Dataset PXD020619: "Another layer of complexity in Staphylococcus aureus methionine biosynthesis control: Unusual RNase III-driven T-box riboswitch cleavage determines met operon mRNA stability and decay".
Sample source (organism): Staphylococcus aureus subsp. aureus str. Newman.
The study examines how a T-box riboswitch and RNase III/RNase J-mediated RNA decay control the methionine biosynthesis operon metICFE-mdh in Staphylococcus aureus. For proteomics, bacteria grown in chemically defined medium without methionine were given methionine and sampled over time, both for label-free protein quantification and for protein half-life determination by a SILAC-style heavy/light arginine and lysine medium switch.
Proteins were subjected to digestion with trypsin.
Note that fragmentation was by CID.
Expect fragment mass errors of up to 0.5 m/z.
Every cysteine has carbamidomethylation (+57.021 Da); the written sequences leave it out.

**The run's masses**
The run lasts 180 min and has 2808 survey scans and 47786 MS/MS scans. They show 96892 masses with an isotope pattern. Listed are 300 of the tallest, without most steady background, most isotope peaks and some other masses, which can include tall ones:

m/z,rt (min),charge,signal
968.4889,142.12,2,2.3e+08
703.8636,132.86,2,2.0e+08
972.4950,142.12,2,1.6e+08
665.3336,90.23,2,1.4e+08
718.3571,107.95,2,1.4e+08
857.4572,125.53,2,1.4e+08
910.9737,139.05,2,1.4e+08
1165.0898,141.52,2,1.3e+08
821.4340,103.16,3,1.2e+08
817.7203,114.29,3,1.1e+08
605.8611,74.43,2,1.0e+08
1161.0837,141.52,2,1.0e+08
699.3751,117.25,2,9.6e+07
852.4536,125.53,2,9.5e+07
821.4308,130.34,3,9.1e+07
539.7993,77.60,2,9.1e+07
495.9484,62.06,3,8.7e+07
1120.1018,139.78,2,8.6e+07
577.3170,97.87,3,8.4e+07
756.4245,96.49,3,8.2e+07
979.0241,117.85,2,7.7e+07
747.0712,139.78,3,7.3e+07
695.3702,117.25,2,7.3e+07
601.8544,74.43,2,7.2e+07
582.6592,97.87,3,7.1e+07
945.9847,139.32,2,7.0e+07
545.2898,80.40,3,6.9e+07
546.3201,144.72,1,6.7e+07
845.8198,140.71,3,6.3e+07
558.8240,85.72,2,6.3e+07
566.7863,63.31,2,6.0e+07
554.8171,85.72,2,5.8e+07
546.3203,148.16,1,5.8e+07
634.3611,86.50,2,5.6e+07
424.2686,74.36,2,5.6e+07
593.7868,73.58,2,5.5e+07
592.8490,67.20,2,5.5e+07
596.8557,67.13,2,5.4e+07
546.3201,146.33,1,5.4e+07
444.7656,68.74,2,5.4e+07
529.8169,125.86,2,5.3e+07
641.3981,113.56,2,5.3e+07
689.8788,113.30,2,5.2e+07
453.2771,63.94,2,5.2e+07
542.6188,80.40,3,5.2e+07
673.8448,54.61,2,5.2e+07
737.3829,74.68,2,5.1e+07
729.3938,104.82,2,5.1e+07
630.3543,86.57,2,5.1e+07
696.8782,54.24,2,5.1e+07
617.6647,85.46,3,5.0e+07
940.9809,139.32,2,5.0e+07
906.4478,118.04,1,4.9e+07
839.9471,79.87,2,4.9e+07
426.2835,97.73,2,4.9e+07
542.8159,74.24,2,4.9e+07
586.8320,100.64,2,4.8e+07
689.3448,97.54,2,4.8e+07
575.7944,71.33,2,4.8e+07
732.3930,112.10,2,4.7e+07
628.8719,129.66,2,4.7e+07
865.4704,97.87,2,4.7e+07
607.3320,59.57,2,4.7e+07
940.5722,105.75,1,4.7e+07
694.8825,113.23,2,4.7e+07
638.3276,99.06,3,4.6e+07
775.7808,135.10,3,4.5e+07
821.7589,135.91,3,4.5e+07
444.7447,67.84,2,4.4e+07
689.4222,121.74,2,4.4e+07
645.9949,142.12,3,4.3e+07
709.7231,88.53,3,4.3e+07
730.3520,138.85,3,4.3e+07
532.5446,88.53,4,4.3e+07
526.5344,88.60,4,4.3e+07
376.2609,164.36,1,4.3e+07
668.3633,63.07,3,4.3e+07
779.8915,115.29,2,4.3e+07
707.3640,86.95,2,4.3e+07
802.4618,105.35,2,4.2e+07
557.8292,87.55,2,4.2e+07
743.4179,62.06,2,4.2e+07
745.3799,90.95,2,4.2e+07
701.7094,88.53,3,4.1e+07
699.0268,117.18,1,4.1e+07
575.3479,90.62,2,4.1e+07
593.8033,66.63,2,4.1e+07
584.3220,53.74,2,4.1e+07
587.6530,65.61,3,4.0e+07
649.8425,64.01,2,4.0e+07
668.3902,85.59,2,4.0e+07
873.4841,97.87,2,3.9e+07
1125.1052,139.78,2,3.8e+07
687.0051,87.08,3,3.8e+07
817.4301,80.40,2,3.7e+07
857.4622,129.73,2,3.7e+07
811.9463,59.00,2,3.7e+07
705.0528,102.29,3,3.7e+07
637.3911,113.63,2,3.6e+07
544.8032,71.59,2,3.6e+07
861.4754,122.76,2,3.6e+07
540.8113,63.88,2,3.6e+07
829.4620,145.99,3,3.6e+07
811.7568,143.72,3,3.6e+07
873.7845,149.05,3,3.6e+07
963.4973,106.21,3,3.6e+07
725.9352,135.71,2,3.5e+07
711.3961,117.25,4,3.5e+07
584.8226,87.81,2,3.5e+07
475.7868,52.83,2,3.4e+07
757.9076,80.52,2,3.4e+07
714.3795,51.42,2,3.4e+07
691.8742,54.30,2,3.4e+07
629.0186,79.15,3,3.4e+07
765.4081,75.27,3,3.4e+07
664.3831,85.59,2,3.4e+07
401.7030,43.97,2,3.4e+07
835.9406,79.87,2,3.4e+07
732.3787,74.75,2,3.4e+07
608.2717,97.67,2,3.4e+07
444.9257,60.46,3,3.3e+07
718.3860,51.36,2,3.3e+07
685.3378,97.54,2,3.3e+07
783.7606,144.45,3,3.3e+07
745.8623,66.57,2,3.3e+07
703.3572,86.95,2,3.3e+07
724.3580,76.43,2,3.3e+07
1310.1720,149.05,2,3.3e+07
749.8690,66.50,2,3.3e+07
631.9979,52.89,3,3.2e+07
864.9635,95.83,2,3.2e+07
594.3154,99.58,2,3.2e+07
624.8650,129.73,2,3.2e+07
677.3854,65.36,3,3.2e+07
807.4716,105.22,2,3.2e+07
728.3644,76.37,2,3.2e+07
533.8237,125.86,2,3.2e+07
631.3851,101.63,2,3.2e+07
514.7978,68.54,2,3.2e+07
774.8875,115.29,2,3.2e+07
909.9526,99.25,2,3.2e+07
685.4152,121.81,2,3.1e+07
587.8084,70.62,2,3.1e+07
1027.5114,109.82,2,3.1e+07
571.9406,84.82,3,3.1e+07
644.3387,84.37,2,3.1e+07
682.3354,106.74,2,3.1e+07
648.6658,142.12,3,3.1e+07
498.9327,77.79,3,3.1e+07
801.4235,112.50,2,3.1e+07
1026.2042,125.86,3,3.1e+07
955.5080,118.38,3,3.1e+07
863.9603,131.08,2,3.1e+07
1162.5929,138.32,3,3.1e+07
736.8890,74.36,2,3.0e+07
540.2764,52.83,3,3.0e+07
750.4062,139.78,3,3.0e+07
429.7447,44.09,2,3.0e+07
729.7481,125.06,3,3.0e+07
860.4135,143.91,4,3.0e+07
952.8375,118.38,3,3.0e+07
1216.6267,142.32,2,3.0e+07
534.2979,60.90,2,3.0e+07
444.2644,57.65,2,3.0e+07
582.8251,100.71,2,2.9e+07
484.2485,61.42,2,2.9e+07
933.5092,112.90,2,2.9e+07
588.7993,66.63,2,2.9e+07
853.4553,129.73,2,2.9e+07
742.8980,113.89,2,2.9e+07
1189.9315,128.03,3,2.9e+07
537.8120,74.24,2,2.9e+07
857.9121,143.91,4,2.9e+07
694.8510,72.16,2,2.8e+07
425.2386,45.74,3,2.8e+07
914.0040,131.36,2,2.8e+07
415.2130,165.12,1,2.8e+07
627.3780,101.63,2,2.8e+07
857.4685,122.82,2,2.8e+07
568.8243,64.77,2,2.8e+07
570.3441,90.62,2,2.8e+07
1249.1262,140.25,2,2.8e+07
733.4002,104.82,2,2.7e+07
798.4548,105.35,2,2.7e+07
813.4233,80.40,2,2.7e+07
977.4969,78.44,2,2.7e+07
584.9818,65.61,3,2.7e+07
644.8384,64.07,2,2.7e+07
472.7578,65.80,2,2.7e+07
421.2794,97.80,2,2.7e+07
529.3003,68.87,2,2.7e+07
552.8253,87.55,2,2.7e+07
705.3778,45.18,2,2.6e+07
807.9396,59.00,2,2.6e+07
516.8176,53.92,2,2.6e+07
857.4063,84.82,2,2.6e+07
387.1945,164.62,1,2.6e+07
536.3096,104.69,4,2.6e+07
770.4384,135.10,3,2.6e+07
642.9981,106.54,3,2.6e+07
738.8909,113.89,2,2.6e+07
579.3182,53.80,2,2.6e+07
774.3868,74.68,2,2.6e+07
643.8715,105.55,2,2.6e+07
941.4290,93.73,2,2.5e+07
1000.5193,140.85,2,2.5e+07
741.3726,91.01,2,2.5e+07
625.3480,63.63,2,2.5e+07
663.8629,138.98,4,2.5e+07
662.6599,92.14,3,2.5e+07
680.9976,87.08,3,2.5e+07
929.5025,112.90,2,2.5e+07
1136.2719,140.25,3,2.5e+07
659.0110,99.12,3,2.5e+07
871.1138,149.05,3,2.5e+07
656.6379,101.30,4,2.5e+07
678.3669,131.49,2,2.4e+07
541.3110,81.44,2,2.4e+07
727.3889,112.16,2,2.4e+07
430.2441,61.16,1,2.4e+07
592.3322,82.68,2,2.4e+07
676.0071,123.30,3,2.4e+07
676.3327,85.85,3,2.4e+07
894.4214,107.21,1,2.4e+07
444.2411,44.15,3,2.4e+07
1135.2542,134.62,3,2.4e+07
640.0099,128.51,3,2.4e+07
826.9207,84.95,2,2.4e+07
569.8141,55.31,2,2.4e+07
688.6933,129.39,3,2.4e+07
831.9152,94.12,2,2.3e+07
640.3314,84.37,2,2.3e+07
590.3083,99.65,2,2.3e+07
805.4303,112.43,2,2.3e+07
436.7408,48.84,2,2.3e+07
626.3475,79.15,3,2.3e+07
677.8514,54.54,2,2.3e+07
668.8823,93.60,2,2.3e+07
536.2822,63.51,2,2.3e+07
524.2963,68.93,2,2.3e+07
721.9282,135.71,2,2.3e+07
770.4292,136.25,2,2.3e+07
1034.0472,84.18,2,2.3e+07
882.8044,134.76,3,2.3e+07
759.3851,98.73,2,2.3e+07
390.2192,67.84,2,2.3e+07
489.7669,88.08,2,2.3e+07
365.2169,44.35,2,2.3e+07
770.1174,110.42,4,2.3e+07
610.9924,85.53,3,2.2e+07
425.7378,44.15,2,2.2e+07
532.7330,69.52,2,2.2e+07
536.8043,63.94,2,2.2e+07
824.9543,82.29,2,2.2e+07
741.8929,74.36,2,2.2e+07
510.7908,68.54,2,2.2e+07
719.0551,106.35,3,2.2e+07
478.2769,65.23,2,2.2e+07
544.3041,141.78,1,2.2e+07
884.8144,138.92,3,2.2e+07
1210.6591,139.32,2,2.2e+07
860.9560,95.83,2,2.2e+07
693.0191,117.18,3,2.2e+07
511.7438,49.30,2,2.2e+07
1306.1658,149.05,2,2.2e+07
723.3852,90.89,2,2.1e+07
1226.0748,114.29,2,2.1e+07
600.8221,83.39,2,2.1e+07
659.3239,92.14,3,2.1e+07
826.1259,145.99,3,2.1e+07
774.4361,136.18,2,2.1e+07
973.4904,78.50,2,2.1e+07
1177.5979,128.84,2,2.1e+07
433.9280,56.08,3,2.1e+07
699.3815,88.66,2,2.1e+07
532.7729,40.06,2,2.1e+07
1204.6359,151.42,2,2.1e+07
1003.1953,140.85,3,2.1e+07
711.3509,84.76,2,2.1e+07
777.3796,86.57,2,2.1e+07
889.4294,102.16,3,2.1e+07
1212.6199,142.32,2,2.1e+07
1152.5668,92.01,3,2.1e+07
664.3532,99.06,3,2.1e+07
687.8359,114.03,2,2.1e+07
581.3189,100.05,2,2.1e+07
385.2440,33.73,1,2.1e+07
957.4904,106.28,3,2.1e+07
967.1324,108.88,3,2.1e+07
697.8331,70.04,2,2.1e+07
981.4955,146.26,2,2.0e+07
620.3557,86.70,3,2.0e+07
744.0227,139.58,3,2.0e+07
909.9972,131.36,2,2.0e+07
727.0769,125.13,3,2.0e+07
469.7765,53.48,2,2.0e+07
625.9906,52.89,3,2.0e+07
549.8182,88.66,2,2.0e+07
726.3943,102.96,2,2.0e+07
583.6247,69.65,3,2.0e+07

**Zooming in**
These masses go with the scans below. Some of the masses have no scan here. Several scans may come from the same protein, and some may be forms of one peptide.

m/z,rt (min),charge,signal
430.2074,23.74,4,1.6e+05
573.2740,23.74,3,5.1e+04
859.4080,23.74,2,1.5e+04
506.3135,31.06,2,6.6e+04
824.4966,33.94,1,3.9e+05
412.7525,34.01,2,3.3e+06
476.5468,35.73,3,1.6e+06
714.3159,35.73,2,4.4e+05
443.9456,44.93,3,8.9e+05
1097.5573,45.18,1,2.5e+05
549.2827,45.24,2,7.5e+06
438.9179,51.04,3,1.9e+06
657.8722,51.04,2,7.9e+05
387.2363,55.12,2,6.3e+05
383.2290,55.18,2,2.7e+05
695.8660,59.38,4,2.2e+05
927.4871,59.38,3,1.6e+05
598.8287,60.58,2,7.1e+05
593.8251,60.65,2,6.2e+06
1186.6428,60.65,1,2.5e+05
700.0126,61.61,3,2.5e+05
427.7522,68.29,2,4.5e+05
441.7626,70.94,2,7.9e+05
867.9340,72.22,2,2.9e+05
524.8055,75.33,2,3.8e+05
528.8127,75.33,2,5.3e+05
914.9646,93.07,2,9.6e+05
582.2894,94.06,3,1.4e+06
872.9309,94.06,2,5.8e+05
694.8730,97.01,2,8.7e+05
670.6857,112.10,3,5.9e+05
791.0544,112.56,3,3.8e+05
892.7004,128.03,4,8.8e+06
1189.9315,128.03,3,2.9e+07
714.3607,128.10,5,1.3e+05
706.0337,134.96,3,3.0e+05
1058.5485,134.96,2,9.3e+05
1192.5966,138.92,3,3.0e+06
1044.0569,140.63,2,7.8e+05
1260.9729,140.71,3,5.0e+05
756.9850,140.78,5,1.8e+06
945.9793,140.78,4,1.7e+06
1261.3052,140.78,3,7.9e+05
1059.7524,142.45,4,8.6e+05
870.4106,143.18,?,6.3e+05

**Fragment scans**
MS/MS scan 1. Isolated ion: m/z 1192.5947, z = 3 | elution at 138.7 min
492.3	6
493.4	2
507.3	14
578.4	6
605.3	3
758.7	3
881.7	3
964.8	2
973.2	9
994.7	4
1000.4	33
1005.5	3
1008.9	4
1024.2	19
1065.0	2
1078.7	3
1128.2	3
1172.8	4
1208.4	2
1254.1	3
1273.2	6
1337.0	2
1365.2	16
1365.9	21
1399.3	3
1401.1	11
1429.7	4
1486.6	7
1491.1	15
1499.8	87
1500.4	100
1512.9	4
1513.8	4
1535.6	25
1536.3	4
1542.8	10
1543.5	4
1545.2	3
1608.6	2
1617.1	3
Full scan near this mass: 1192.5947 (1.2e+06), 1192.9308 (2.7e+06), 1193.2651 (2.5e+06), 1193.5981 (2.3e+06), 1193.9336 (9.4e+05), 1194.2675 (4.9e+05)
Candidate: (+26.02)-LGFYAPTAGQEASQLASQYALEKEDYILPGYR - 85% or another sequence or form - 15%
From: Pyruvate dehydrogenase E1 component subunit alpha (pdhA, P60089)
What each peak is: 1499.8 is y27(2+), 1000.4 is y27(3+), 1535.6 is y28(2+), 1024.2 is y28(3+), 1365.2 is y24(2+), 1491.1 is y27-H2O(2+), 507.3 is b4, 1401.1 is y25(2+), 1542.8 is b28(2+) or b15-H2O, 973.2 is y16(2+), 1486.6 is b27(2+), 492.3 is y4, 578.4 is b5, 1008.9 is y17(2+), 1172.8 is y20(2+), 881.7 is y7, 605.3 is y5, 1617.1 is y29(2+), 1005.5 is b19(2+), 1208.4 is y21(2+), 1337.0 is y23(2+), 493.4 is y4 iso1, 1065.0 is y18(2+)

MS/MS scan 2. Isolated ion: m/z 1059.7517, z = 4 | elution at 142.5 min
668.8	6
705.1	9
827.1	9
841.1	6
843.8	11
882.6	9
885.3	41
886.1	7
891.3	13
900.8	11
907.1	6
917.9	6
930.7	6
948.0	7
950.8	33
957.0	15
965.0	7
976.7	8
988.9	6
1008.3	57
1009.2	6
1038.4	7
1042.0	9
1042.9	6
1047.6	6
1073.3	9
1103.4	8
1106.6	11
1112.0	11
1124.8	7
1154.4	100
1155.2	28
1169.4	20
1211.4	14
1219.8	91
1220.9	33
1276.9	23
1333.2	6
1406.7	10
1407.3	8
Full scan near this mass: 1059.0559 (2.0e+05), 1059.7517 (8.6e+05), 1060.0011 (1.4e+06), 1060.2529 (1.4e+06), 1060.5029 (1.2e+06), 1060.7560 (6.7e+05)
Candidate: EADNTEK(+8.01)QTVTSLMEIMYEDMPQNLAEQYEIYK(+8.01)EK(+8.01) - 60% or another sequence or form - 40%
From: Pyruvate dehydrogenase E1 component subunit alpha (pdhA, P60089), if the peptide is right
What each peak is: 1154.4 is y18(2+), 1219.8 is y19(2+), 1008.3 is y16(2+) or b9-NH3, 885.3 is y14(2+), 950.8 is y15(2+), 1169.4 is b20(2+), 1106.6 is b10-H2O, 843.8 is b15(2+), 1124.8 is b10

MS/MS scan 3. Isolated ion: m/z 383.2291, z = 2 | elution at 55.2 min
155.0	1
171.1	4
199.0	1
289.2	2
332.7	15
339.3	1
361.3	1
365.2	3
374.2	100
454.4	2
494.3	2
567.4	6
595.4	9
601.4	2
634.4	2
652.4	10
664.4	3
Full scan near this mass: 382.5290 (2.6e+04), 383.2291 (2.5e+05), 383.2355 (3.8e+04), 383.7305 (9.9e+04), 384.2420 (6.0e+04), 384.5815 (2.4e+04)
Candidate: LGTSFLK - 95%
From: Orotidine 5'-phosphate decarboxylase (pyrF, A6QGA5)
What each peak is: 374.2 is precursor-H2O(2+), 652.4 is y6, 595.4 is y5, 171.1 is b2, 634.4 is y6-H2O, 289.2 is y5-H2O(2+)

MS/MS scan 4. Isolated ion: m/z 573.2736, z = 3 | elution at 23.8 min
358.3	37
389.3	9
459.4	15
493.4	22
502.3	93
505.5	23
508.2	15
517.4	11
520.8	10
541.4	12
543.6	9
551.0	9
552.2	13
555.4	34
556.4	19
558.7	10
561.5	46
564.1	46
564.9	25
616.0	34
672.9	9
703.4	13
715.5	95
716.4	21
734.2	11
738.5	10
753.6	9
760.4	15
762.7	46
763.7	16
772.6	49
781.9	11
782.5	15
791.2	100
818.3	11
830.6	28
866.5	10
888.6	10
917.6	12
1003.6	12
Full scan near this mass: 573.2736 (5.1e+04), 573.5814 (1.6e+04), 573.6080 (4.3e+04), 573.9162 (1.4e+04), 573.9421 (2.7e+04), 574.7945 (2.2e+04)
Candidate: HGGGCFSGKDPTKVDR - 99%
From: S-adenosylmethionine synthase (metK, A6QHX0)
What each peak is: 791.2 is y15(2+), 715.5 is y6, 502.3 is b10(2+), 772.6 is b15(2+), 762.7 is y14(2+), 358.3 is y6(2+), 830.6 is y7, 493.4 is b10-H2O(2+), 716.4 is y6 iso1, 760.4 is b8, 508.2 is y9(2+), 703.4 is b7, 552.2 is y10(2+), 1003.6 is b10, 517.4 is y4, 734.2 is y13(2+), 888.6 is b9, 551.0 is b11(2+), 389.3 is y3, 753.6 is y14-H2O(2+)

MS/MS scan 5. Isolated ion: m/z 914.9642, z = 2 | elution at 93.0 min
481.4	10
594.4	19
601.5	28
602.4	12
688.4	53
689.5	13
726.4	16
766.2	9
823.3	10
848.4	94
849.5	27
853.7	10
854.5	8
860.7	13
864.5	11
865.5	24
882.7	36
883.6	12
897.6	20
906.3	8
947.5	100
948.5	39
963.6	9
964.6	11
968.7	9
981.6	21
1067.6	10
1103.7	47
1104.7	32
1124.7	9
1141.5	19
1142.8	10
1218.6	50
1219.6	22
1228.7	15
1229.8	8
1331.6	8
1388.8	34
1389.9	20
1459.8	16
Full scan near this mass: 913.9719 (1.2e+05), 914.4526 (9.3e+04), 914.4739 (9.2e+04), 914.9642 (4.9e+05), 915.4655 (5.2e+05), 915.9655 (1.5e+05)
Candidate: LANAAGLDGVVCSPLESR - 99%
From: Orotidine 5'-phosphate decarboxylase (pyrF, A6QGA5)
What each peak is: 947.5 is y8, 848.4 is y7, 688.4 is y6, 1218.6 is y11, 1103.7 is y10, 948.5 is y8 iso1, 882.7 is b10, 1388.8 is y13, 1104.7 is y10 iso1, 601.5 is y5, 849.5 is y7 iso1, 865.5 is b10-NH3, 1219.6 is y11 iso1, 981.6 is b11, 1389.9 is y13 iso1, 594.4 is b7-NH3, 1141.5 is b12, 1459.8 is y14, 726.4 is b8, 1228.7 is b13, 689.5 is y6 iso1, 602.4 is y5 iso1, 883.6 is b10 iso1, 964.6 is b11-NH3, 864.5 is b10-H2O, 481.4 is b6-NH3, 823.3 is y16(2+), 1124.7 is b12-NH3, 766.2 is y15(2+), 963.6 is b11-H2O, 1229.8 is b13 iso1, 1331.6 is y12

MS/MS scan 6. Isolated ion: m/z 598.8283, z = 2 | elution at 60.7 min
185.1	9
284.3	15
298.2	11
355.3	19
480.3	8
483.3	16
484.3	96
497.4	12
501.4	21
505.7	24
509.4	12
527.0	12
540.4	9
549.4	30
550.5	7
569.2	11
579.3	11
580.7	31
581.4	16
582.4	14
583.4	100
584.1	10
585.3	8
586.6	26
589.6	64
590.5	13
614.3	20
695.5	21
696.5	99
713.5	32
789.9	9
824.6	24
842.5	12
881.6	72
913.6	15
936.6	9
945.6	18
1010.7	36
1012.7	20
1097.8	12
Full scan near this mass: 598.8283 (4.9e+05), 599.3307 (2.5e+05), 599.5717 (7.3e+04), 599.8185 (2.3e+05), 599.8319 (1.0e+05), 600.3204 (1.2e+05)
Candidate: VSEGQLVEAVR(+10.01) - 99%
From: S-adenosylmethionine synthase (metK, A6QHX0)
What each peak is: 583.4 is y5, 696.5 is y6, 484.3 is y4, 881.6 is y8, 589.6 is precursor-H2O(2+), 1010.7 is y9, 713.5 is b7, 549.4 is y10(2+), 824.6 is y7, 695.5 is b7-H2O, 501.4 is b5, 1012.7 is b10, 614.3 is b6, 355.3 is y3 or b4-H2O, 483.3 is b5-H2O, 284.3 is y2, 913.6 is b9, 1097.8 is y10, 842.5 is b8, 298.2 is b3-H2O, 185.1 is y1, 540.4 is y10-H2O(2+)

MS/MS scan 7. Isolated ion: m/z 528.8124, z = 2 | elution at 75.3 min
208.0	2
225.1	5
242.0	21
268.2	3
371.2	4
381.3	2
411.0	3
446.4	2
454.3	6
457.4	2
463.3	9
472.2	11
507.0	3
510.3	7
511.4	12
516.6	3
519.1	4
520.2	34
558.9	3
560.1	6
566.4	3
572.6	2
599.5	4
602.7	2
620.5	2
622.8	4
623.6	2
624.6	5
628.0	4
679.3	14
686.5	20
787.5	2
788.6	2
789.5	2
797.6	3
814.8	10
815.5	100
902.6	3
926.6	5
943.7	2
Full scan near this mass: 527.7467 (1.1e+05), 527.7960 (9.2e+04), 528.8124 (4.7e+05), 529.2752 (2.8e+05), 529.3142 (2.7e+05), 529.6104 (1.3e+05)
Candidate: LQESAFLLK(+8.01) - 99%
From: DNA topoisomerase 4 subunit B (parE, P0C1S7)
What each peak is: 815.5 is y7, 520.2 is precursor-H2O(2+), 242.0 is b2, 686.5 is y6, 511.4 is y4-NH3 or b5-H2O, 472.2 is y8(2+), 463.3 is y8-H2O(2+), 510.3 is y4-H2O, 225.1 is b2-NH3, 926.6 is y8-NH3, 371.2 is b3, 599.5 is y5, 268.2 is y2, 797.6 is y7-H2O, 902.6 is b8, 381.3 is y3, 943.7 is y8, 789.5 is b7

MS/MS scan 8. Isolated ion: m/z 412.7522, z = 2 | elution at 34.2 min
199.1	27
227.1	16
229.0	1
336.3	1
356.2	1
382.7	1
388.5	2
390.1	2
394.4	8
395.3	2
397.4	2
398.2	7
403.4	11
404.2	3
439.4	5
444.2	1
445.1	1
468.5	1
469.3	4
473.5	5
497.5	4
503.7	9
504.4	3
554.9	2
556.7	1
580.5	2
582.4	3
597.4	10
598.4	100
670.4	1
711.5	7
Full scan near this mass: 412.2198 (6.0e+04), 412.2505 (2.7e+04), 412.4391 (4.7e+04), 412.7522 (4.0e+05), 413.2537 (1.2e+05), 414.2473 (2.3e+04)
Candidate: LIELSNK(+8.01) - 99%
From: Snterotoxin A (A0A0U5AQ00)
What each peak is: 598.4 is y5, 199.1 is a2, 227.1 is b2, 403.4 is precursor-H2O(2+), 711.5 is y6, 670.4 is b6

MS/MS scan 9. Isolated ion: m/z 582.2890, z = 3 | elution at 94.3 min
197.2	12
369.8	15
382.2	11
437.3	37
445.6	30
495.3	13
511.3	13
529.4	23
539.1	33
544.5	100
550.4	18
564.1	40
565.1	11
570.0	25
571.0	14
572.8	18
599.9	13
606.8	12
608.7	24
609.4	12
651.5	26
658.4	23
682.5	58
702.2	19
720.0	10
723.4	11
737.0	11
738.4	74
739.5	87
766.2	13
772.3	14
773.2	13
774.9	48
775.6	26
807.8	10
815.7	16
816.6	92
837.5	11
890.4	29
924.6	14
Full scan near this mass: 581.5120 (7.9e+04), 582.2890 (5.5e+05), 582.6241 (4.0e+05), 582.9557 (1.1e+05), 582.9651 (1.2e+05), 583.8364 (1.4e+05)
Candidate: MMYEFNGITYIGIGK(+8.01) - 99%
From: Uncharacterized protein (NCTC5664_00850, A0A380DMP3)
What each peak is: 544.5 is b9(2+), 682.5 is b11(2+), 437.3 is b7(2+) or y8(2+), 651.5 is y12-H2O(2+), 658.4 is y6, 702.2 is b5, 495.3 is y5, 382.2 is y4, 807.8 is y14(2+)

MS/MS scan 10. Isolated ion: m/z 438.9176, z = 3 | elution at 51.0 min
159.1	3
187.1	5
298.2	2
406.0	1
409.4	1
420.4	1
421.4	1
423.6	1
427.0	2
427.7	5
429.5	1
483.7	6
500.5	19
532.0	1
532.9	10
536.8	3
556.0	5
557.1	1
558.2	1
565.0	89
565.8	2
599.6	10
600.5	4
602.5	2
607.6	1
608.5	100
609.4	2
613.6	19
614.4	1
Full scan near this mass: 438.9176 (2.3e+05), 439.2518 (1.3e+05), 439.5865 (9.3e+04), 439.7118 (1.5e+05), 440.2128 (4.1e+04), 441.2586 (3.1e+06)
Candidate: VSEGQLVEAVRK - 90%
From: S-adenosylmethionine synthase (metK, A6QHX0)
What each peak is: 608.5 is y11(2+), 565.0 is y10(2+), 500.5 is y9(2+), 599.6 is y11-H2O(2+), 556.0 is y10-H2O(2+), 187.1 is b2, 159.1 is a2

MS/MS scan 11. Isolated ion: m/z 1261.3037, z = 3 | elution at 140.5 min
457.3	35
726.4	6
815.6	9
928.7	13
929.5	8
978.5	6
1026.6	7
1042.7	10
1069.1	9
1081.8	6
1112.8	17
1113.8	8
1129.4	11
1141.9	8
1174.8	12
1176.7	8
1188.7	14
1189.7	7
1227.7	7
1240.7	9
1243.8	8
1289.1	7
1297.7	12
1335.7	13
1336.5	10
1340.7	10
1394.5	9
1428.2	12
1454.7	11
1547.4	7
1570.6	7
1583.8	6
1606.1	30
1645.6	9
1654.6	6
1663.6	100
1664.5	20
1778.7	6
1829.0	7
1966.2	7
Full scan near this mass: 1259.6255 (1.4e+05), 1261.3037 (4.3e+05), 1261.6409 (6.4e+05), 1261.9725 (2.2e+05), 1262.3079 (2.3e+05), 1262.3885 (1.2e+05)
Candidate: LFTSESVTEGHPDKIADQVSDAILDAILKDDPNAR picked at isotope +1 - 80% or LFTSESVTEGHPDKIADQ(+0.98)VSDAILDAILKDDPNAR - 5% or another sequence or form - 15%
Deamidation and a 13C precursor both add about 1 Da.
From: S-adenosylmethionine synthase (metK, A6QHX0)
What each peak is for the leading candidate: 457.3 is y4, 1112.8 is y10, 1188.7 is b11, 928.7 is y8, 1297.7 is y24(2+), 1129.4 is b21(2+), 1340.7 is y12, 1394.5 is y26(2+), 815.6 is y7, 1113.8 is y10 iso1, 929.5 is y8 iso1, 1227.7 is y11, 1189.7 is b11 iso1, 978.5 is b18(2+)

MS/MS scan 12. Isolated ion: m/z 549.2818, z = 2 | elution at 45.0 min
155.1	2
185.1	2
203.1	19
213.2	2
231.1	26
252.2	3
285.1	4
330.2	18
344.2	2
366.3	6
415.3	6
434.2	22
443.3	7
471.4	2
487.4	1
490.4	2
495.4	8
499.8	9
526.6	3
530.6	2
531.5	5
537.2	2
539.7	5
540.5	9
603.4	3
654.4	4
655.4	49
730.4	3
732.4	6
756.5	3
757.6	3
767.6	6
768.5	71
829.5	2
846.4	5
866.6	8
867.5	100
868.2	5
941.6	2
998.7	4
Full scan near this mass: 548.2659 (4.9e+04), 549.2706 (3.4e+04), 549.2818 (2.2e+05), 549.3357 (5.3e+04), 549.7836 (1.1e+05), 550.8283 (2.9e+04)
Candidate: VMVICENPK(+8.01) - 99%
From: Large ribosomal subunit protein bL36 (rpmJ, A6QJ69)
What each peak is: 867.5 is y7, 768.5 is y6, 655.4 is y5, 231.1 is b2, 434.2 is y7(2+), 203.1 is a2, 330.2 is b3, 540.5 is precursor-H2O(2+), 499.8 is y8(2+), 495.4 is y4, 443.3 is b4, 415.3 is a4, 732.4 is b6, 366.3 is y3, 846.4 is b7, 252.2 is y2, 603.4 is b5, 829.5 is b7-NH3, 155.1 is y1, 213.2 is b2-H2O

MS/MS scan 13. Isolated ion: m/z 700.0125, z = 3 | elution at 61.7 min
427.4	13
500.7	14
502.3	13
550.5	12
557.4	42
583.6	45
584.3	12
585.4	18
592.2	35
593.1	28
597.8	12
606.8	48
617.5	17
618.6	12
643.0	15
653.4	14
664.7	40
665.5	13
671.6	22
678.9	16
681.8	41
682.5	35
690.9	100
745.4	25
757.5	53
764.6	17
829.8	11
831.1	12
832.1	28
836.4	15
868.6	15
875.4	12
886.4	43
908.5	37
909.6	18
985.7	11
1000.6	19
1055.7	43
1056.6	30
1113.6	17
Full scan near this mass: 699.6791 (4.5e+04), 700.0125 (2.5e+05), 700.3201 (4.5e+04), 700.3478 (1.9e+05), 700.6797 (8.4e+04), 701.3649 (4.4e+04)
Candidate: NTEK(+8.01)NELYLVEGDSAGGSAK(+8.01) - 90%
From: DNA topoisomerase 4 subunit B (parE, P0C1S7)
What each peak is: 690.9 is b12-H2O(2+), 757.5 is b13(2+) or y9, 606.8 is b10(2+), 886.4 is y10, 557.4 is b9(2+), 671.6 is b11(2+), 1000.6 is b8, 585.4 is y7, 1113.6 is b9, 836.4 is b15(2+), 427.4 is y5, 985.7 is y11

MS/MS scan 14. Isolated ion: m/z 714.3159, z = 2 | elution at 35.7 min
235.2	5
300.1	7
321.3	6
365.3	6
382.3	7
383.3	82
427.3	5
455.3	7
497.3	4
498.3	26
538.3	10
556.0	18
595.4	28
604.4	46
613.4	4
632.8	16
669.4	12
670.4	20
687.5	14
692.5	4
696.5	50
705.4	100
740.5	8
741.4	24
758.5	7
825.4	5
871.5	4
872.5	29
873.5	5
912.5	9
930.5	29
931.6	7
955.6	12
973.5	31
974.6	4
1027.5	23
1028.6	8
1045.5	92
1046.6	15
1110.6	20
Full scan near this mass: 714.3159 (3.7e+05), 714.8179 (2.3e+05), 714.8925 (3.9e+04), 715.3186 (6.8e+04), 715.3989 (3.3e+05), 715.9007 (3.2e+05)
Candidate: YGPHTMAGDDPTR(+10.01) - 99%
From: Pyruvate dehydrogenase E1 component subunit alpha (pdhA, P60089)
What each peak is: 705.4 is precursor-H2O(2+), 1045.5 is b10, 383.3 is y3, 604.4 is y11(2+), 973.5 is y9, 872.5 is y8, 930.5 is b9, 595.4 is y5-H2O or y11-H2O(2+), 498.3 is y4, 741.4 is y7, 1027.5 is b10-H2O, 670.4 is y6, 1110.6 is y10, 556.0 is y10(2+), 632.8 is y12(2+), 1046.6 is b10 iso1, 687.5 is b6, 955.6 is y9-H2O, 669.4 is b6-H2O, 538.3 is b5-H2O, 912.5 is b9-H2O, 1028.6 is b10-H2O iso1, 740.5 is b7-H2O, 931.6 is b9 iso1, 455.3 is b4, 758.5 is b7, 365.3 is y3-H2O, 873.5 is y8 iso1, 427.3 is a4, 974.6 is y9 iso1, 613.4 is y5

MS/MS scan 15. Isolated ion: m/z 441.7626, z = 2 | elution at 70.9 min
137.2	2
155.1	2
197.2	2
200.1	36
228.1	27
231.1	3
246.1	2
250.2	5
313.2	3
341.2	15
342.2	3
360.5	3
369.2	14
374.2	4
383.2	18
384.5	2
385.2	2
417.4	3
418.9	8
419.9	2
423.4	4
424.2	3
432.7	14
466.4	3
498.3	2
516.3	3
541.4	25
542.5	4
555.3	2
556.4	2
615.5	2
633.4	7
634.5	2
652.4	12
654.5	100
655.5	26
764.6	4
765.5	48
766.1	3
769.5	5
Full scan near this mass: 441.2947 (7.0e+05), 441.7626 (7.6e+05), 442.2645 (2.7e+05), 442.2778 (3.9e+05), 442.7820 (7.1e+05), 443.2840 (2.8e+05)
Candidate: IK(+8.01)ESWLV - 99%
From: Orotidine 5'-phosphate decarboxylase (pyrF, A6QGA5)
What each peak is: 765.5 is b6, 383.2 is b6(2+), 432.7 is precursor-H2O(2+), 652.4 is b5, 633.4 is y5, 769.5 is y6, 250.2 is b2, 231.1 is y2, 466.4 is b4, 417.4 is y3

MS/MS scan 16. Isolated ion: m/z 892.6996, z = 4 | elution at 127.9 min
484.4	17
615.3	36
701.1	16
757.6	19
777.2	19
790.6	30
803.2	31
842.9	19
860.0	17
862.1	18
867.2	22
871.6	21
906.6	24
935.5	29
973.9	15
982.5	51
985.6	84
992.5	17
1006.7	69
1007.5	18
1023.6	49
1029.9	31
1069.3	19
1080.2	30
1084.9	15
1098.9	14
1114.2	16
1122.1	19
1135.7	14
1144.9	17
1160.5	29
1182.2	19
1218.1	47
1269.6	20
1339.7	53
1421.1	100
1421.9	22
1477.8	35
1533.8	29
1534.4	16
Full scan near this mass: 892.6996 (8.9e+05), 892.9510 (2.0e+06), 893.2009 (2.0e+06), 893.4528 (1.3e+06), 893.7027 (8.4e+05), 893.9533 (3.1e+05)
Candidate: LGFYAPTAGQEASQLASQYALEK(+8.01)EDYILPGYR(+10.01) - 90%
From: Pyruvate dehydrogenase E1 component subunit alpha (pdhA, P60089)
What each peak is: 1421.1 is b26(2+), 1006.7 is y8 or b10, 615.3 is y5, 1533.8 is b28(2+), 757.6 is y12(2+), 484.4 is y4-H2O, 992.5 is b19(2+), 701.1 is y11(2+), 1084.9 is b21(2+), 1135.7 is y9 or b11

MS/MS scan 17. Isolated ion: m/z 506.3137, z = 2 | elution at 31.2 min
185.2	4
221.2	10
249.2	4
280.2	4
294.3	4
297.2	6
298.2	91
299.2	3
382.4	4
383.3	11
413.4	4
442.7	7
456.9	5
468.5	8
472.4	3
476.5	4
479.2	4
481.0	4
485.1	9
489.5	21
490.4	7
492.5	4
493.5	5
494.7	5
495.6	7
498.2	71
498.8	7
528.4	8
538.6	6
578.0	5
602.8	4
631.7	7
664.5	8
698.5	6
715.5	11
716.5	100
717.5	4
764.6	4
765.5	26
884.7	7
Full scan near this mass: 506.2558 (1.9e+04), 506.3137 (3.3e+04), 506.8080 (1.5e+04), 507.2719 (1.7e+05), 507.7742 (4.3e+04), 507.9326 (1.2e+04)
Candidate: R(+10.01)LFSISIR(+10.01) - 85% or another sequence or form - 15%
From: DNA (cytosine-5-)-methyltransferase (hhaIM, A0A6D2GUK5)
What each peak is: 298.2 is y2, 498.2 is y4, 715.5 is y6-NH3, 185.2 is y1

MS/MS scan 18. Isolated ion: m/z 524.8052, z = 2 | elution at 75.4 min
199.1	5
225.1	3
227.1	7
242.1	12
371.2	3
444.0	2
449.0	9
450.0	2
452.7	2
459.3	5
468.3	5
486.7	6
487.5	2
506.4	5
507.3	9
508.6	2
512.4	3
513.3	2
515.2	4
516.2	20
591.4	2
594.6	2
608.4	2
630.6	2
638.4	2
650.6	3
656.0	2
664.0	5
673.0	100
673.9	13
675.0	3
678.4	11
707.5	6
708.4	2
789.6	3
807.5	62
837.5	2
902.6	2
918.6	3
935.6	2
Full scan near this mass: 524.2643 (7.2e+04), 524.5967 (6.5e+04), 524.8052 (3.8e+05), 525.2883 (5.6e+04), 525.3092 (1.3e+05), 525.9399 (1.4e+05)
Against scan 7, this peptide measures about 8.01 Da lighter. Shared peaks include that scan's b2 and b3. Moved by the same mass, divided by the ion's charge: scan 7's y6 to 678.4, y7 to 807.5, y8(2+) to 468.3.
Candidate: LQESAFLLK - 99%
From: DNA topoisomerase 4 subunit B (parE, P0C1S7)
What each peak is: 807.5 is y7, 516.2 is precursor-H2O(2+), 242.1 is b2, 678.4 is y6, 468.3 is y8(2+), 459.3 is y8-H2O(2+), 225.1 is b2-NH3, 371.2 is b3, 918.6 is y8-NH3, 512.4 is b5-NH3

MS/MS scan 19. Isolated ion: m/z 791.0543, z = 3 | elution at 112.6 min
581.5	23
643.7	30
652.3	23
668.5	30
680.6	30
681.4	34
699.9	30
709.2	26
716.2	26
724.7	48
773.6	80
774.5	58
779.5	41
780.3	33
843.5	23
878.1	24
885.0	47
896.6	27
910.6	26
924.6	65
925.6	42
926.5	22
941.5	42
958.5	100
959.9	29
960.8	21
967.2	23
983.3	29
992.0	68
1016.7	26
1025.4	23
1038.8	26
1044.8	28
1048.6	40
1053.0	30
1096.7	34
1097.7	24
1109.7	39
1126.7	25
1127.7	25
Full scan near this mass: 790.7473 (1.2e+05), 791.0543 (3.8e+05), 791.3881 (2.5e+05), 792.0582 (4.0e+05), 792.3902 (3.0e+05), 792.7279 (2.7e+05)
Candidate: MFSHGTLMLNSDLDEVQNALK(+8.01) - 60% or another sequence or form - 40%
From: Lipoate--protein ligase 1 (SAV1028, A0A0H3JR16), if the peptide is right
What each peak is: 924.6 is y8, 724.7 is b13(2+), 925.6 is y8 iso1, 680.6 is y6, 581.5 is y5

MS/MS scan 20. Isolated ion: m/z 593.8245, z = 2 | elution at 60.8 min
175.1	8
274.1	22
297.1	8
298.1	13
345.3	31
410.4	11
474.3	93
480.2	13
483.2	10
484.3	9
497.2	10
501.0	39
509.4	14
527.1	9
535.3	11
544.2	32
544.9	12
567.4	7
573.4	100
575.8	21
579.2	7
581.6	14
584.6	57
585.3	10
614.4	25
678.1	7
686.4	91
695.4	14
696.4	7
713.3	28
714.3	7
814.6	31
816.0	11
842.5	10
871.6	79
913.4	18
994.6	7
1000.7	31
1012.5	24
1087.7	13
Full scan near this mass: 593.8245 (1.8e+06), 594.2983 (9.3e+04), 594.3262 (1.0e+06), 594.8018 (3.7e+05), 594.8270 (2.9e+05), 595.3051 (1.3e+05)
Compared with scan 6, this peptide measures about 10.01 Da lighter. The peaks in common include that scan's b6, b7, b8, b9 and b10. Shifted by that mass: that scan's y1 to 175.1, y2 to 274.1, y4 to 474.3, y5 to 573.4, y6 to 686.4.
Candidate: VSEGQLVEAVR - 99%
From: S-adenosylmethionine synthase (metK, A6QHX0)
What each peak is: 573.4 is y5, 474.3 is y4, 686.4 is y6, 871.6 is y8, 584.6 is precursor-H2O(2+), 501.0 is y9(2+), 544.2 is y10(2+), 1000.7 is y9, 814.6 is y7, 345.3 is y3, 713.3 is b7, 614.4 is b6, 1012.5 is b10, 274.1 is y2, 913.4 is b9, 695.4 is b7-H2O, 1087.7 is y10, 298.1 is b3-H2O, 535.3 is y10-H2O(2+), 483.2 is b5-H2O, 842.5 is b8, 175.1 is y1, 714.3 is b7 iso1, 994.6 is b10-H2O

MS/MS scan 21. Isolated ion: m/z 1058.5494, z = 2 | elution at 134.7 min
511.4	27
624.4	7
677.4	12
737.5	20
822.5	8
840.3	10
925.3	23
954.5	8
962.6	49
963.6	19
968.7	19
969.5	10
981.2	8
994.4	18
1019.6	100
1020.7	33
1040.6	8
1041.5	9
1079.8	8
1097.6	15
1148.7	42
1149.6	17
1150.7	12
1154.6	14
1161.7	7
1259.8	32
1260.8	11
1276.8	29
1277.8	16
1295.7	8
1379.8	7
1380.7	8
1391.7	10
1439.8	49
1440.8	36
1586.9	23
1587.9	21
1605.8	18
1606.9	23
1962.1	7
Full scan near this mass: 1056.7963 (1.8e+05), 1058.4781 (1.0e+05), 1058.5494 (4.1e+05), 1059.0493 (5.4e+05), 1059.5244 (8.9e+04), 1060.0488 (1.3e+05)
Candidate: VGMELFYQEGPQLINEIK(+8.01) - 99%
From: Orotidine 5'-phosphate decarboxylase (pyrF, A6QGA5)
What each peak is: 1019.6 is y9, 1439.8 is y12, 962.6 is y8, 1148.7 is y10, 1440.8 is y12 iso1, 1020.7 is y9 iso1, 1259.8 is y11-NH3, 1276.8 is y11, 511.4 is y4, 1586.9 is y13, 1587.9 is y13 iso1, 737.5 is y6, 963.6 is y8 iso1, 968.7 is b8, 1605.8 is b14, 1149.6 is y10 iso1, 1277.8 is y11 iso1, 1097.6 is b9, 1154.6 is b10, 677.4 is b6, 1260.8 is y11-NH3 iso1, 969.5 is b8 iso1, 840.3 is b7, 822.5 is b7-H2O, 624.4 is y5, 1962.1 is b17, 1379.8 is b12

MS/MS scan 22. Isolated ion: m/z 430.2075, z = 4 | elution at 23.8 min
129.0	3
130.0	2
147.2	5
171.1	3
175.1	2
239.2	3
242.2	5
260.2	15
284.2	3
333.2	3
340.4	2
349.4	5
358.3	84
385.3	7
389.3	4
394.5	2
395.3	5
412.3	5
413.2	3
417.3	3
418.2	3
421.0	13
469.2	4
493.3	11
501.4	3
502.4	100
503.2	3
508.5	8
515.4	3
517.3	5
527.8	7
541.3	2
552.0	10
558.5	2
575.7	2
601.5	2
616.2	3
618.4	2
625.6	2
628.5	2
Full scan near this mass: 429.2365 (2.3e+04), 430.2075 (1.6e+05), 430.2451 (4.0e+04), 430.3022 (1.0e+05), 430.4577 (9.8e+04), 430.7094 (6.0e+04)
Same neutral mass as scan 4, at another charge and at about the same time. Shared peaks include scan 4's b10(2+), y3, y4, y6(2+) and y10(2+).
Candidate: HGGGCFSGKDPTKVDR - 99%
From: S-adenosylmethionine synthase (metK, A6QHX0)
What each peak is: 502.4 is b10(2+), 358.3 is y6(2+), 493.3 is b10-H2O(2+), 552.0 is y10(2+), 517.3 is y4, 469.2 is b5, 389.3 is y3, 616.2 is b6, 618.4 is y5, 175.1 is y1

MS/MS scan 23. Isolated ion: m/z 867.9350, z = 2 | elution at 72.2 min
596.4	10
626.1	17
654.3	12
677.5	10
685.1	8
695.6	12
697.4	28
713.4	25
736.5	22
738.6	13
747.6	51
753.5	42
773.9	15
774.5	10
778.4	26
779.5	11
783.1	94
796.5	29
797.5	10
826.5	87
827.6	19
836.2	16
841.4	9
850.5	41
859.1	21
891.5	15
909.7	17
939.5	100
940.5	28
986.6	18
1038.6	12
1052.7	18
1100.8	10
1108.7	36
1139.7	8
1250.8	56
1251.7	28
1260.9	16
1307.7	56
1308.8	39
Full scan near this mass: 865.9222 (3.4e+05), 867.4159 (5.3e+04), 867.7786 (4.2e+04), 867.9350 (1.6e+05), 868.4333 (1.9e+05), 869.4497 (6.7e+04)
Candidate: AVAGEGPTLIETM(+15.99)TYR(+10.01) - 99%
From: Pyruvate dehydrogenase E1 component subunit alpha (pdhA, P60089)
What each peak is: 939.5 is y7, 783.1 is y14(2+), 826.5 is y6, 1307.7 is y11, 1250.8 is y10, 747.6 is y13(2+), 1308.8 is y11 iso1, 796.5 is b9, 1251.7 is y10 iso1, 697.4 is y5, 940.5 is y7 iso1, 778.4 is b9-H2O, 859.1 is precursor-H2O(2+), 827.6 is y6 iso1, 1052.7 is y8, 909.7 is b10, 626.1 is y10(2+), 891.5 is b10-H2O, 1038.6 is b11, 779.5 is b9-H2O iso1, 797.5 is b9 iso1, 596.4 is y4, 1139.7 is b12

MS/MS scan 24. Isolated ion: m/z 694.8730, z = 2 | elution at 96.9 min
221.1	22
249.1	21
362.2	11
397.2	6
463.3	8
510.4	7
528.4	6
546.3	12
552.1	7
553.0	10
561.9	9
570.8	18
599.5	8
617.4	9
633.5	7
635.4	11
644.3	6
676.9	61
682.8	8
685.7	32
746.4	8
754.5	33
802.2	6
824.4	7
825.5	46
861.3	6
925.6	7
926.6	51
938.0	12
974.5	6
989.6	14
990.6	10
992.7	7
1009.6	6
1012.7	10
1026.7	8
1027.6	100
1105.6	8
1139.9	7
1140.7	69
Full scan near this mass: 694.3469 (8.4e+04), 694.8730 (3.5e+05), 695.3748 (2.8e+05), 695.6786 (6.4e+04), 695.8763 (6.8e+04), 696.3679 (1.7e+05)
Candidate: TFITTADEIIEK(+8.01) - 99%
From: Uncharacterized protein (NWMN_2527, A0A0H3KAN0)
What each peak is: 1027.6 is y9, 1140.7 is y10, 926.6 is y8, 825.5 is y7, 754.5 is y6, 685.7 is precursor-H2O(2+), 221.1 is a2, 249.1 is b2, 570.8 is y10(2+), 546.3 is b5-H2O, 635.4 is b6, 362.2 is b3, 561.9 is y10-H2O(2+), 617.4 is b6-H2O, 1105.6 is b10, 463.3 is b4, 510.4 is y4, 992.7 is b9, 974.5 is b9-H2O, 397.2 is y3, 1009.6 is y9-H2O, 861.3 is b8-H2O

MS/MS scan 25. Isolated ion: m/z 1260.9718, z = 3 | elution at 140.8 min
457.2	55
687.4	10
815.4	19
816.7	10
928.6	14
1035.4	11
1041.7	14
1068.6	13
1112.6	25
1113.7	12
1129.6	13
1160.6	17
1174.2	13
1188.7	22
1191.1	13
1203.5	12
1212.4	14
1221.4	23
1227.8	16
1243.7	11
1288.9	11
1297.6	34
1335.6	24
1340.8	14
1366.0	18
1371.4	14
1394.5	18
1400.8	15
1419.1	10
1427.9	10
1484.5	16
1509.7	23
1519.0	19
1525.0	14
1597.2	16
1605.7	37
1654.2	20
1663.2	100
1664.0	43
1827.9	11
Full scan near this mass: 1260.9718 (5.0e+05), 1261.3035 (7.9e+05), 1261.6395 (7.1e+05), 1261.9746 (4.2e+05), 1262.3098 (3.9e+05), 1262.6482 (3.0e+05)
Candidate: LFTSESVTEGHPDKIADQVSDAILDAILKDDPNAR - 99%
From: S-adenosylmethionine synthase (metK, A6QHX0)
What each peak is: 1663.2 is b31(2+), 457.2 is y4, 1605.7 is b30(2+), 1297.6 is y24(2+), 1112.6 is y10, 1335.6 is b25(2+), 1221.4 is b23(2+), 1509.7 is y28(2+), 1188.7 is b11, 1654.2 is b31-H2O(2+), 815.4 is y7, 1366.0 is y25(2+), 1394.5 is y26(2+), 1160.6 is a11, 1227.8 is y11, 1400.8 is b13, 1340.8 is y12, 1525.0 is y14, 1212.4 is b23-H2O(2+), 1041.7 is y9, 928.6 is y8, 1191.1 is y22(2+), 1068.6 is y30(3+), 1113.7 is y10 iso1, 1035.4 is y19(2+), 1827.9 is b17, 687.4 is y6

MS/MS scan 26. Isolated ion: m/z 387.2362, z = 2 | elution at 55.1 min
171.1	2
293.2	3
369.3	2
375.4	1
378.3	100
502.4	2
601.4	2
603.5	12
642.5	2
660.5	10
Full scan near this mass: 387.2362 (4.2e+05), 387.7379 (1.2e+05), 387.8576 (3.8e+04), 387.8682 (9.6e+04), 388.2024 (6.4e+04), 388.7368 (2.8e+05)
Compared with scan 3, the neutral mass is about 8.01 Da heavier. Shared peaks include scan 3's b2. Moved by the same mass: that scan's y5 to 603.5, y6 to 660.5.
Candidate: LGTSFLK(+8.01) - 98%
From: Orotidine 5'-phosphate decarboxylase (pyrF, A6QGA5)
What each peak is: 378.3 is precursor-H2O(2+), 603.5 is y5, 660.5 is y6, 293.2 is y5-H2O(2+), 171.1 is b2, 642.5 is y6-H2O, 502.4 is y4, 601.4 is b6-H2O

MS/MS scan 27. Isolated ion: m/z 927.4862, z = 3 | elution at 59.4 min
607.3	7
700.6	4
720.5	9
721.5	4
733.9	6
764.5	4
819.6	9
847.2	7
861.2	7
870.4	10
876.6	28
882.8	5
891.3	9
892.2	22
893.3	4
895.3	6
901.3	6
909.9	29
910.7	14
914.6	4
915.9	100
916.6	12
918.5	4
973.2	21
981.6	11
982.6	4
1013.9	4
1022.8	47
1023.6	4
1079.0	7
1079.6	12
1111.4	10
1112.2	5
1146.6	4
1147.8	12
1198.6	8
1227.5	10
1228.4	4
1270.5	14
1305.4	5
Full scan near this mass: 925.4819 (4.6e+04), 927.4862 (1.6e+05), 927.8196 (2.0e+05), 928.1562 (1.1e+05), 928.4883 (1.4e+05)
Candidate: QLGSTHIVVGR(+10.01)PITQSDNPVESYHK(+8.01) - 90%
From: Orotidine 5'-phosphate decarboxylase (pyrF, A6QGA5)
What each peak is: 1022.8 is y18(2+), 973.2 is y17(2+), 1270.5 is y23(2+), 1147.8 is y20(2+), 981.6 is y8, 1079.0 is y19(2+), 607.3 is b6-NH3, 895.3 is y15(2+), 982.6 is y8 iso1, 914.6 is y16-H2O(2+), 918.5 is b9-NH3

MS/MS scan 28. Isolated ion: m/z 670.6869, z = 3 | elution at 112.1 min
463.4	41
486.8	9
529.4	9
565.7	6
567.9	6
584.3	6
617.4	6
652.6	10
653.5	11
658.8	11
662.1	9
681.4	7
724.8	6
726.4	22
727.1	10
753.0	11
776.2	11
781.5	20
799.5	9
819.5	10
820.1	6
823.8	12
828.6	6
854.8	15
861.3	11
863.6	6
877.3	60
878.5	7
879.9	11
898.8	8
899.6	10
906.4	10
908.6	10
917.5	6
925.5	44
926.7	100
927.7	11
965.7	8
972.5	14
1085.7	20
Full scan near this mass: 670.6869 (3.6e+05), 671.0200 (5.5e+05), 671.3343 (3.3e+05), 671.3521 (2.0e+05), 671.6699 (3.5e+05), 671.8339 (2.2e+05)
Candidate: SAVDSVVADKLPFYLEEK - 99%
From: DNA topoisomerase 4 subunit B (parE, P0C1S7)
What each peak is: 926.7 is y16(2+), 877.3 is y15(2+), 925.5 is y7, 463.4 is y7(2+), 726.4 is y12(2+), 1085.7 is b11, 972.5 is b10, 776.2 is y13(2+), 819.5 is y14(2+), 908.6 is y7-NH3, 486.8 is b10(2+), 681.4 is y5, 828.6 is y6, 917.5 is y16-H2O(2+), 584.3 is y9(2+)

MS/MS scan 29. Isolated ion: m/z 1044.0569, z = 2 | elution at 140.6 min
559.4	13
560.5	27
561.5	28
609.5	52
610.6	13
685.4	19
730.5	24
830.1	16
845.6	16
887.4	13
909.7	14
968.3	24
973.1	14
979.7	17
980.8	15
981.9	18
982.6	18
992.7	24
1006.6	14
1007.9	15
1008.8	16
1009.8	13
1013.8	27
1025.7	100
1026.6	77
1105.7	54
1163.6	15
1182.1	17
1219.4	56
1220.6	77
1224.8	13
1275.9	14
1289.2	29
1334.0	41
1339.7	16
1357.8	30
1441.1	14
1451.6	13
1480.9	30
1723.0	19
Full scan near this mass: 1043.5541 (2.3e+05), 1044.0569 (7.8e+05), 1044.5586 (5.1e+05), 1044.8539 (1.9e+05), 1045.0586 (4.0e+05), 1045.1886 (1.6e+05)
Candidate: EK(+8.01)VNQFLDLFDESLFVK(+8.01) - 99%
From: Orotidine 5'-phosphate decarboxylase (pyrF, A6QGA5)
What each peak is: 1220.6 is y10, 1105.7 is y9, 1334.0 is y11, 1357.8 is b11, 1480.9 is y12, 730.5 is y6, 992.7 is y8, 1723.0 is y14, 982.6 is b8, 979.7 is y16(2+), 845.6 is y7, 1339.7 is b11-H2O, 1224.8 is b10-H2O

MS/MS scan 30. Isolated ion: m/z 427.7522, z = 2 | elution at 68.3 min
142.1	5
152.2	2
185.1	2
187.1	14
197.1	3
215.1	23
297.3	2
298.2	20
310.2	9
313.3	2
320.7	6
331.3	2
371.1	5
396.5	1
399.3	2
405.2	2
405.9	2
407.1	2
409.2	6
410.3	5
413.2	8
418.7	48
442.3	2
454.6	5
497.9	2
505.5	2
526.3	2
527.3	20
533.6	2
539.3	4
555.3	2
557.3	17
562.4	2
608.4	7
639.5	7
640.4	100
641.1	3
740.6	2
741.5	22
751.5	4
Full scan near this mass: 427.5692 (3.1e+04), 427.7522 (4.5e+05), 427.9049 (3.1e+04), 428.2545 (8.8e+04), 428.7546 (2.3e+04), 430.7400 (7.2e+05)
Candidate: ITLNDLR(+10.01) - 99%
From: DNA topoisomerase 4 subunit B (parE, P0C1S7)
What each peak is: 640.4 is y5, 418.7 is precursor-H2O(2+), 215.1 is b2, 741.5 is y6, 298.2 is y2, 527.3 is y4, 557.3 is b5, 187.1 is a2, 310.2 is b3-H2O, 413.2 is y3, 320.7 is y5(2+), 371.1 is y6(2+), 539.3 is b5-H2O, 197.1 is b2-H2O, 185.1 is y1

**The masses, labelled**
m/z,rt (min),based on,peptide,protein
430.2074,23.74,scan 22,HGGGCFSGKDPTKVDR,metK
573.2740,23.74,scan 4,HGGGCFSGKDPTKVDR,metK
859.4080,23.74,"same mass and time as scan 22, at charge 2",HGGGCFSGKDPTKVDR,metK
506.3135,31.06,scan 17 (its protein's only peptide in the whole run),R(+10.01)LFSISIR(+10.01),hhaIM (rests on one peptide)
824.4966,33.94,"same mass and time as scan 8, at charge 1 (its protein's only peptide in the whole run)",LIELSNK(+8.01),Snterotoxin A (A0A0U5AQ00) (rests on one peptide)
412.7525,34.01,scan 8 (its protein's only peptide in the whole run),LIELSNK(+8.01),Snterotoxin A (A0A0U5AQ00) (rests on one peptide)
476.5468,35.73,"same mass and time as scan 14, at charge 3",YGPHTMAGDDPTR(+10.01),pdhA
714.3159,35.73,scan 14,YGPHTMAGDDPTR(+10.01),pdhA
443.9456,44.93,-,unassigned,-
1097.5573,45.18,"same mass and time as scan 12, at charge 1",VMVICENPK(+8.01),rpmJ
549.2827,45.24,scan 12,VMVICENPK(+8.01),rpmJ
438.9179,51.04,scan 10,VSEGQLVEAVRK,metK
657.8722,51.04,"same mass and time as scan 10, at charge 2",VSEGQLVEAVRK,metK
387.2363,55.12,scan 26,LGTSFLK(+8.01),pyrF
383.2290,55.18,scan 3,LGTSFLK,pyrF
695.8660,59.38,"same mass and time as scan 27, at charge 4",QLGSTHIVVGR(+10.01)PITQSDNPVESYHK(+8.01),pyrF
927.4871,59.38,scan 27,QLGSTHIVVGR(+10.01)PITQSDNPVESYHK(+8.01),pyrF
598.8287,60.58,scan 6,VSEGQLVEAVR(+10.01),metK
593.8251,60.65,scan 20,VSEGQLVEAVR,metK
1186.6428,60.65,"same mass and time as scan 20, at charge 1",VSEGQLVEAVR,metK
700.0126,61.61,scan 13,NTEK(+8.01)NELYLVEGDSAGGSAK(+8.01),parE
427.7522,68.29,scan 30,ITLNDLR(+10.01),parE
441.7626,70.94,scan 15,IK(+8.01)ESWLV,pyrF
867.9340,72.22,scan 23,AVAGEGPTLIETM(+15.99)TYR(+10.01),pdhA
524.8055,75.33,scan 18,LQESAFLLK,parE
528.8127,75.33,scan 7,LQESAFLLK(+8.01),parE
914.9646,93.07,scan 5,LANAAGLDGVVCSPLESR,pyrF
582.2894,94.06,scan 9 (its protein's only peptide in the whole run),MMYEFNGITYIGIGK(+8.01),Uncharacterized protein (A0A380DMP3) (rests on one peptide)
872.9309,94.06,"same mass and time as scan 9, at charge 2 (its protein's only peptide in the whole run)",MMYEFNGITYIGIGK(+8.01),Uncharacterized protein (A0A380DMP3) (rests on one peptide)
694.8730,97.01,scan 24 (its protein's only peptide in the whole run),TFITTADEIIEK(+8.01),Uncharacterized protein (A0A0H3KAN0) (rests on one peptide)
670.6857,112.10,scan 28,SAVDSVVADKLPFYLEEK,parE
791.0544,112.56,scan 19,MFSHGTLMLNSDLDEVQNALK(+8.01) (uncertain),"SAV1028, if the peptide is right"
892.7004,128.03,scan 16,LGFYAPTAGQEASQLASQYALEK(+8.01)EDYILPGYR(+10.01),pdhA
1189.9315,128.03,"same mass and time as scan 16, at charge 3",LGFYAPTAGQEASQLASQYALEK(+8.01)EDYILPGYR(+10.01),pdhA
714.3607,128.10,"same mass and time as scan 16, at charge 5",LGFYAPTAGQEASQLASQYALEK(+8.01)EDYILPGYR(+10.01),pdhA
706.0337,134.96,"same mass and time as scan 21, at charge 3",VGMELFYQEGPQLINEIK(+8.01),pyrF
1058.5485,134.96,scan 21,VGMELFYQEGPQLINEIK(+8.01),pyrF
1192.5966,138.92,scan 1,(+26.02)-LGFYAPTAGQEASQLASQYALEKEDYILPGYR,pdhA
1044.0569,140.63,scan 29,EK(+8.01)VNQFLDLFDESLFVK(+8.01),pyrF
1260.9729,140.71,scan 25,LFTSESVTEGHPDKIADQVSDAILDAILKDDPNAR,metK
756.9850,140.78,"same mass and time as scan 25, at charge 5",LFTSESVTEGHPDKIADQVSDAILDAILKDDPNAR,metK
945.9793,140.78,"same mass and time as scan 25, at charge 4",LFTSESVTEGHPDKIADQVSDAILDAILKDDPNAR,metK
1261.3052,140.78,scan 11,LFTSESVTEGHPDKIADQVSDAILDAILKDDPNAR picked at isotope +1 (uncertain),metK
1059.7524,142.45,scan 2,EADNTEK(+8.01)QTVTSLMEIMYEDMPQNLAEQYEIYK(+8.01)EK(+8.01) (uncertain),"pdhA, if the peptide is right"
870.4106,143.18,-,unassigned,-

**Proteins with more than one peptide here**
- Scans 1, 14, 16 and 23: 3 peptides of Pyruvate dehydrogenase E1 component subunit alpha (pdhA, P60089). These scans cover residues 74-105 and 254-282 of its 370 residues. Scan 2 may belong here too.
- Scans 3, 5, 15, 21, 26, 27 and 29: 6 peptides of Orotidine 5'-phosphate decarboxylase (pyrF, A6QGA5). These scans cover residues 15-49, 144-161, 167-173 and 199-230 of its 230 residues.
- Scans 4, 6, 10, 11, 20, 22 and 25: 4 peptides of S-adenosylmethionine synthase (metK, A6QHX0). These scans cover residues 7-41, 271-286 and 334-345 of its 397 residues.
- Scans 7, 13, 18, 28 and 30: 4 peptides of DNA topoisomerase 4 subunit B (parE, P0C1S7). These scans cover residues 192-200, 204-210, 351-368 and 420-439 of its 663 residues.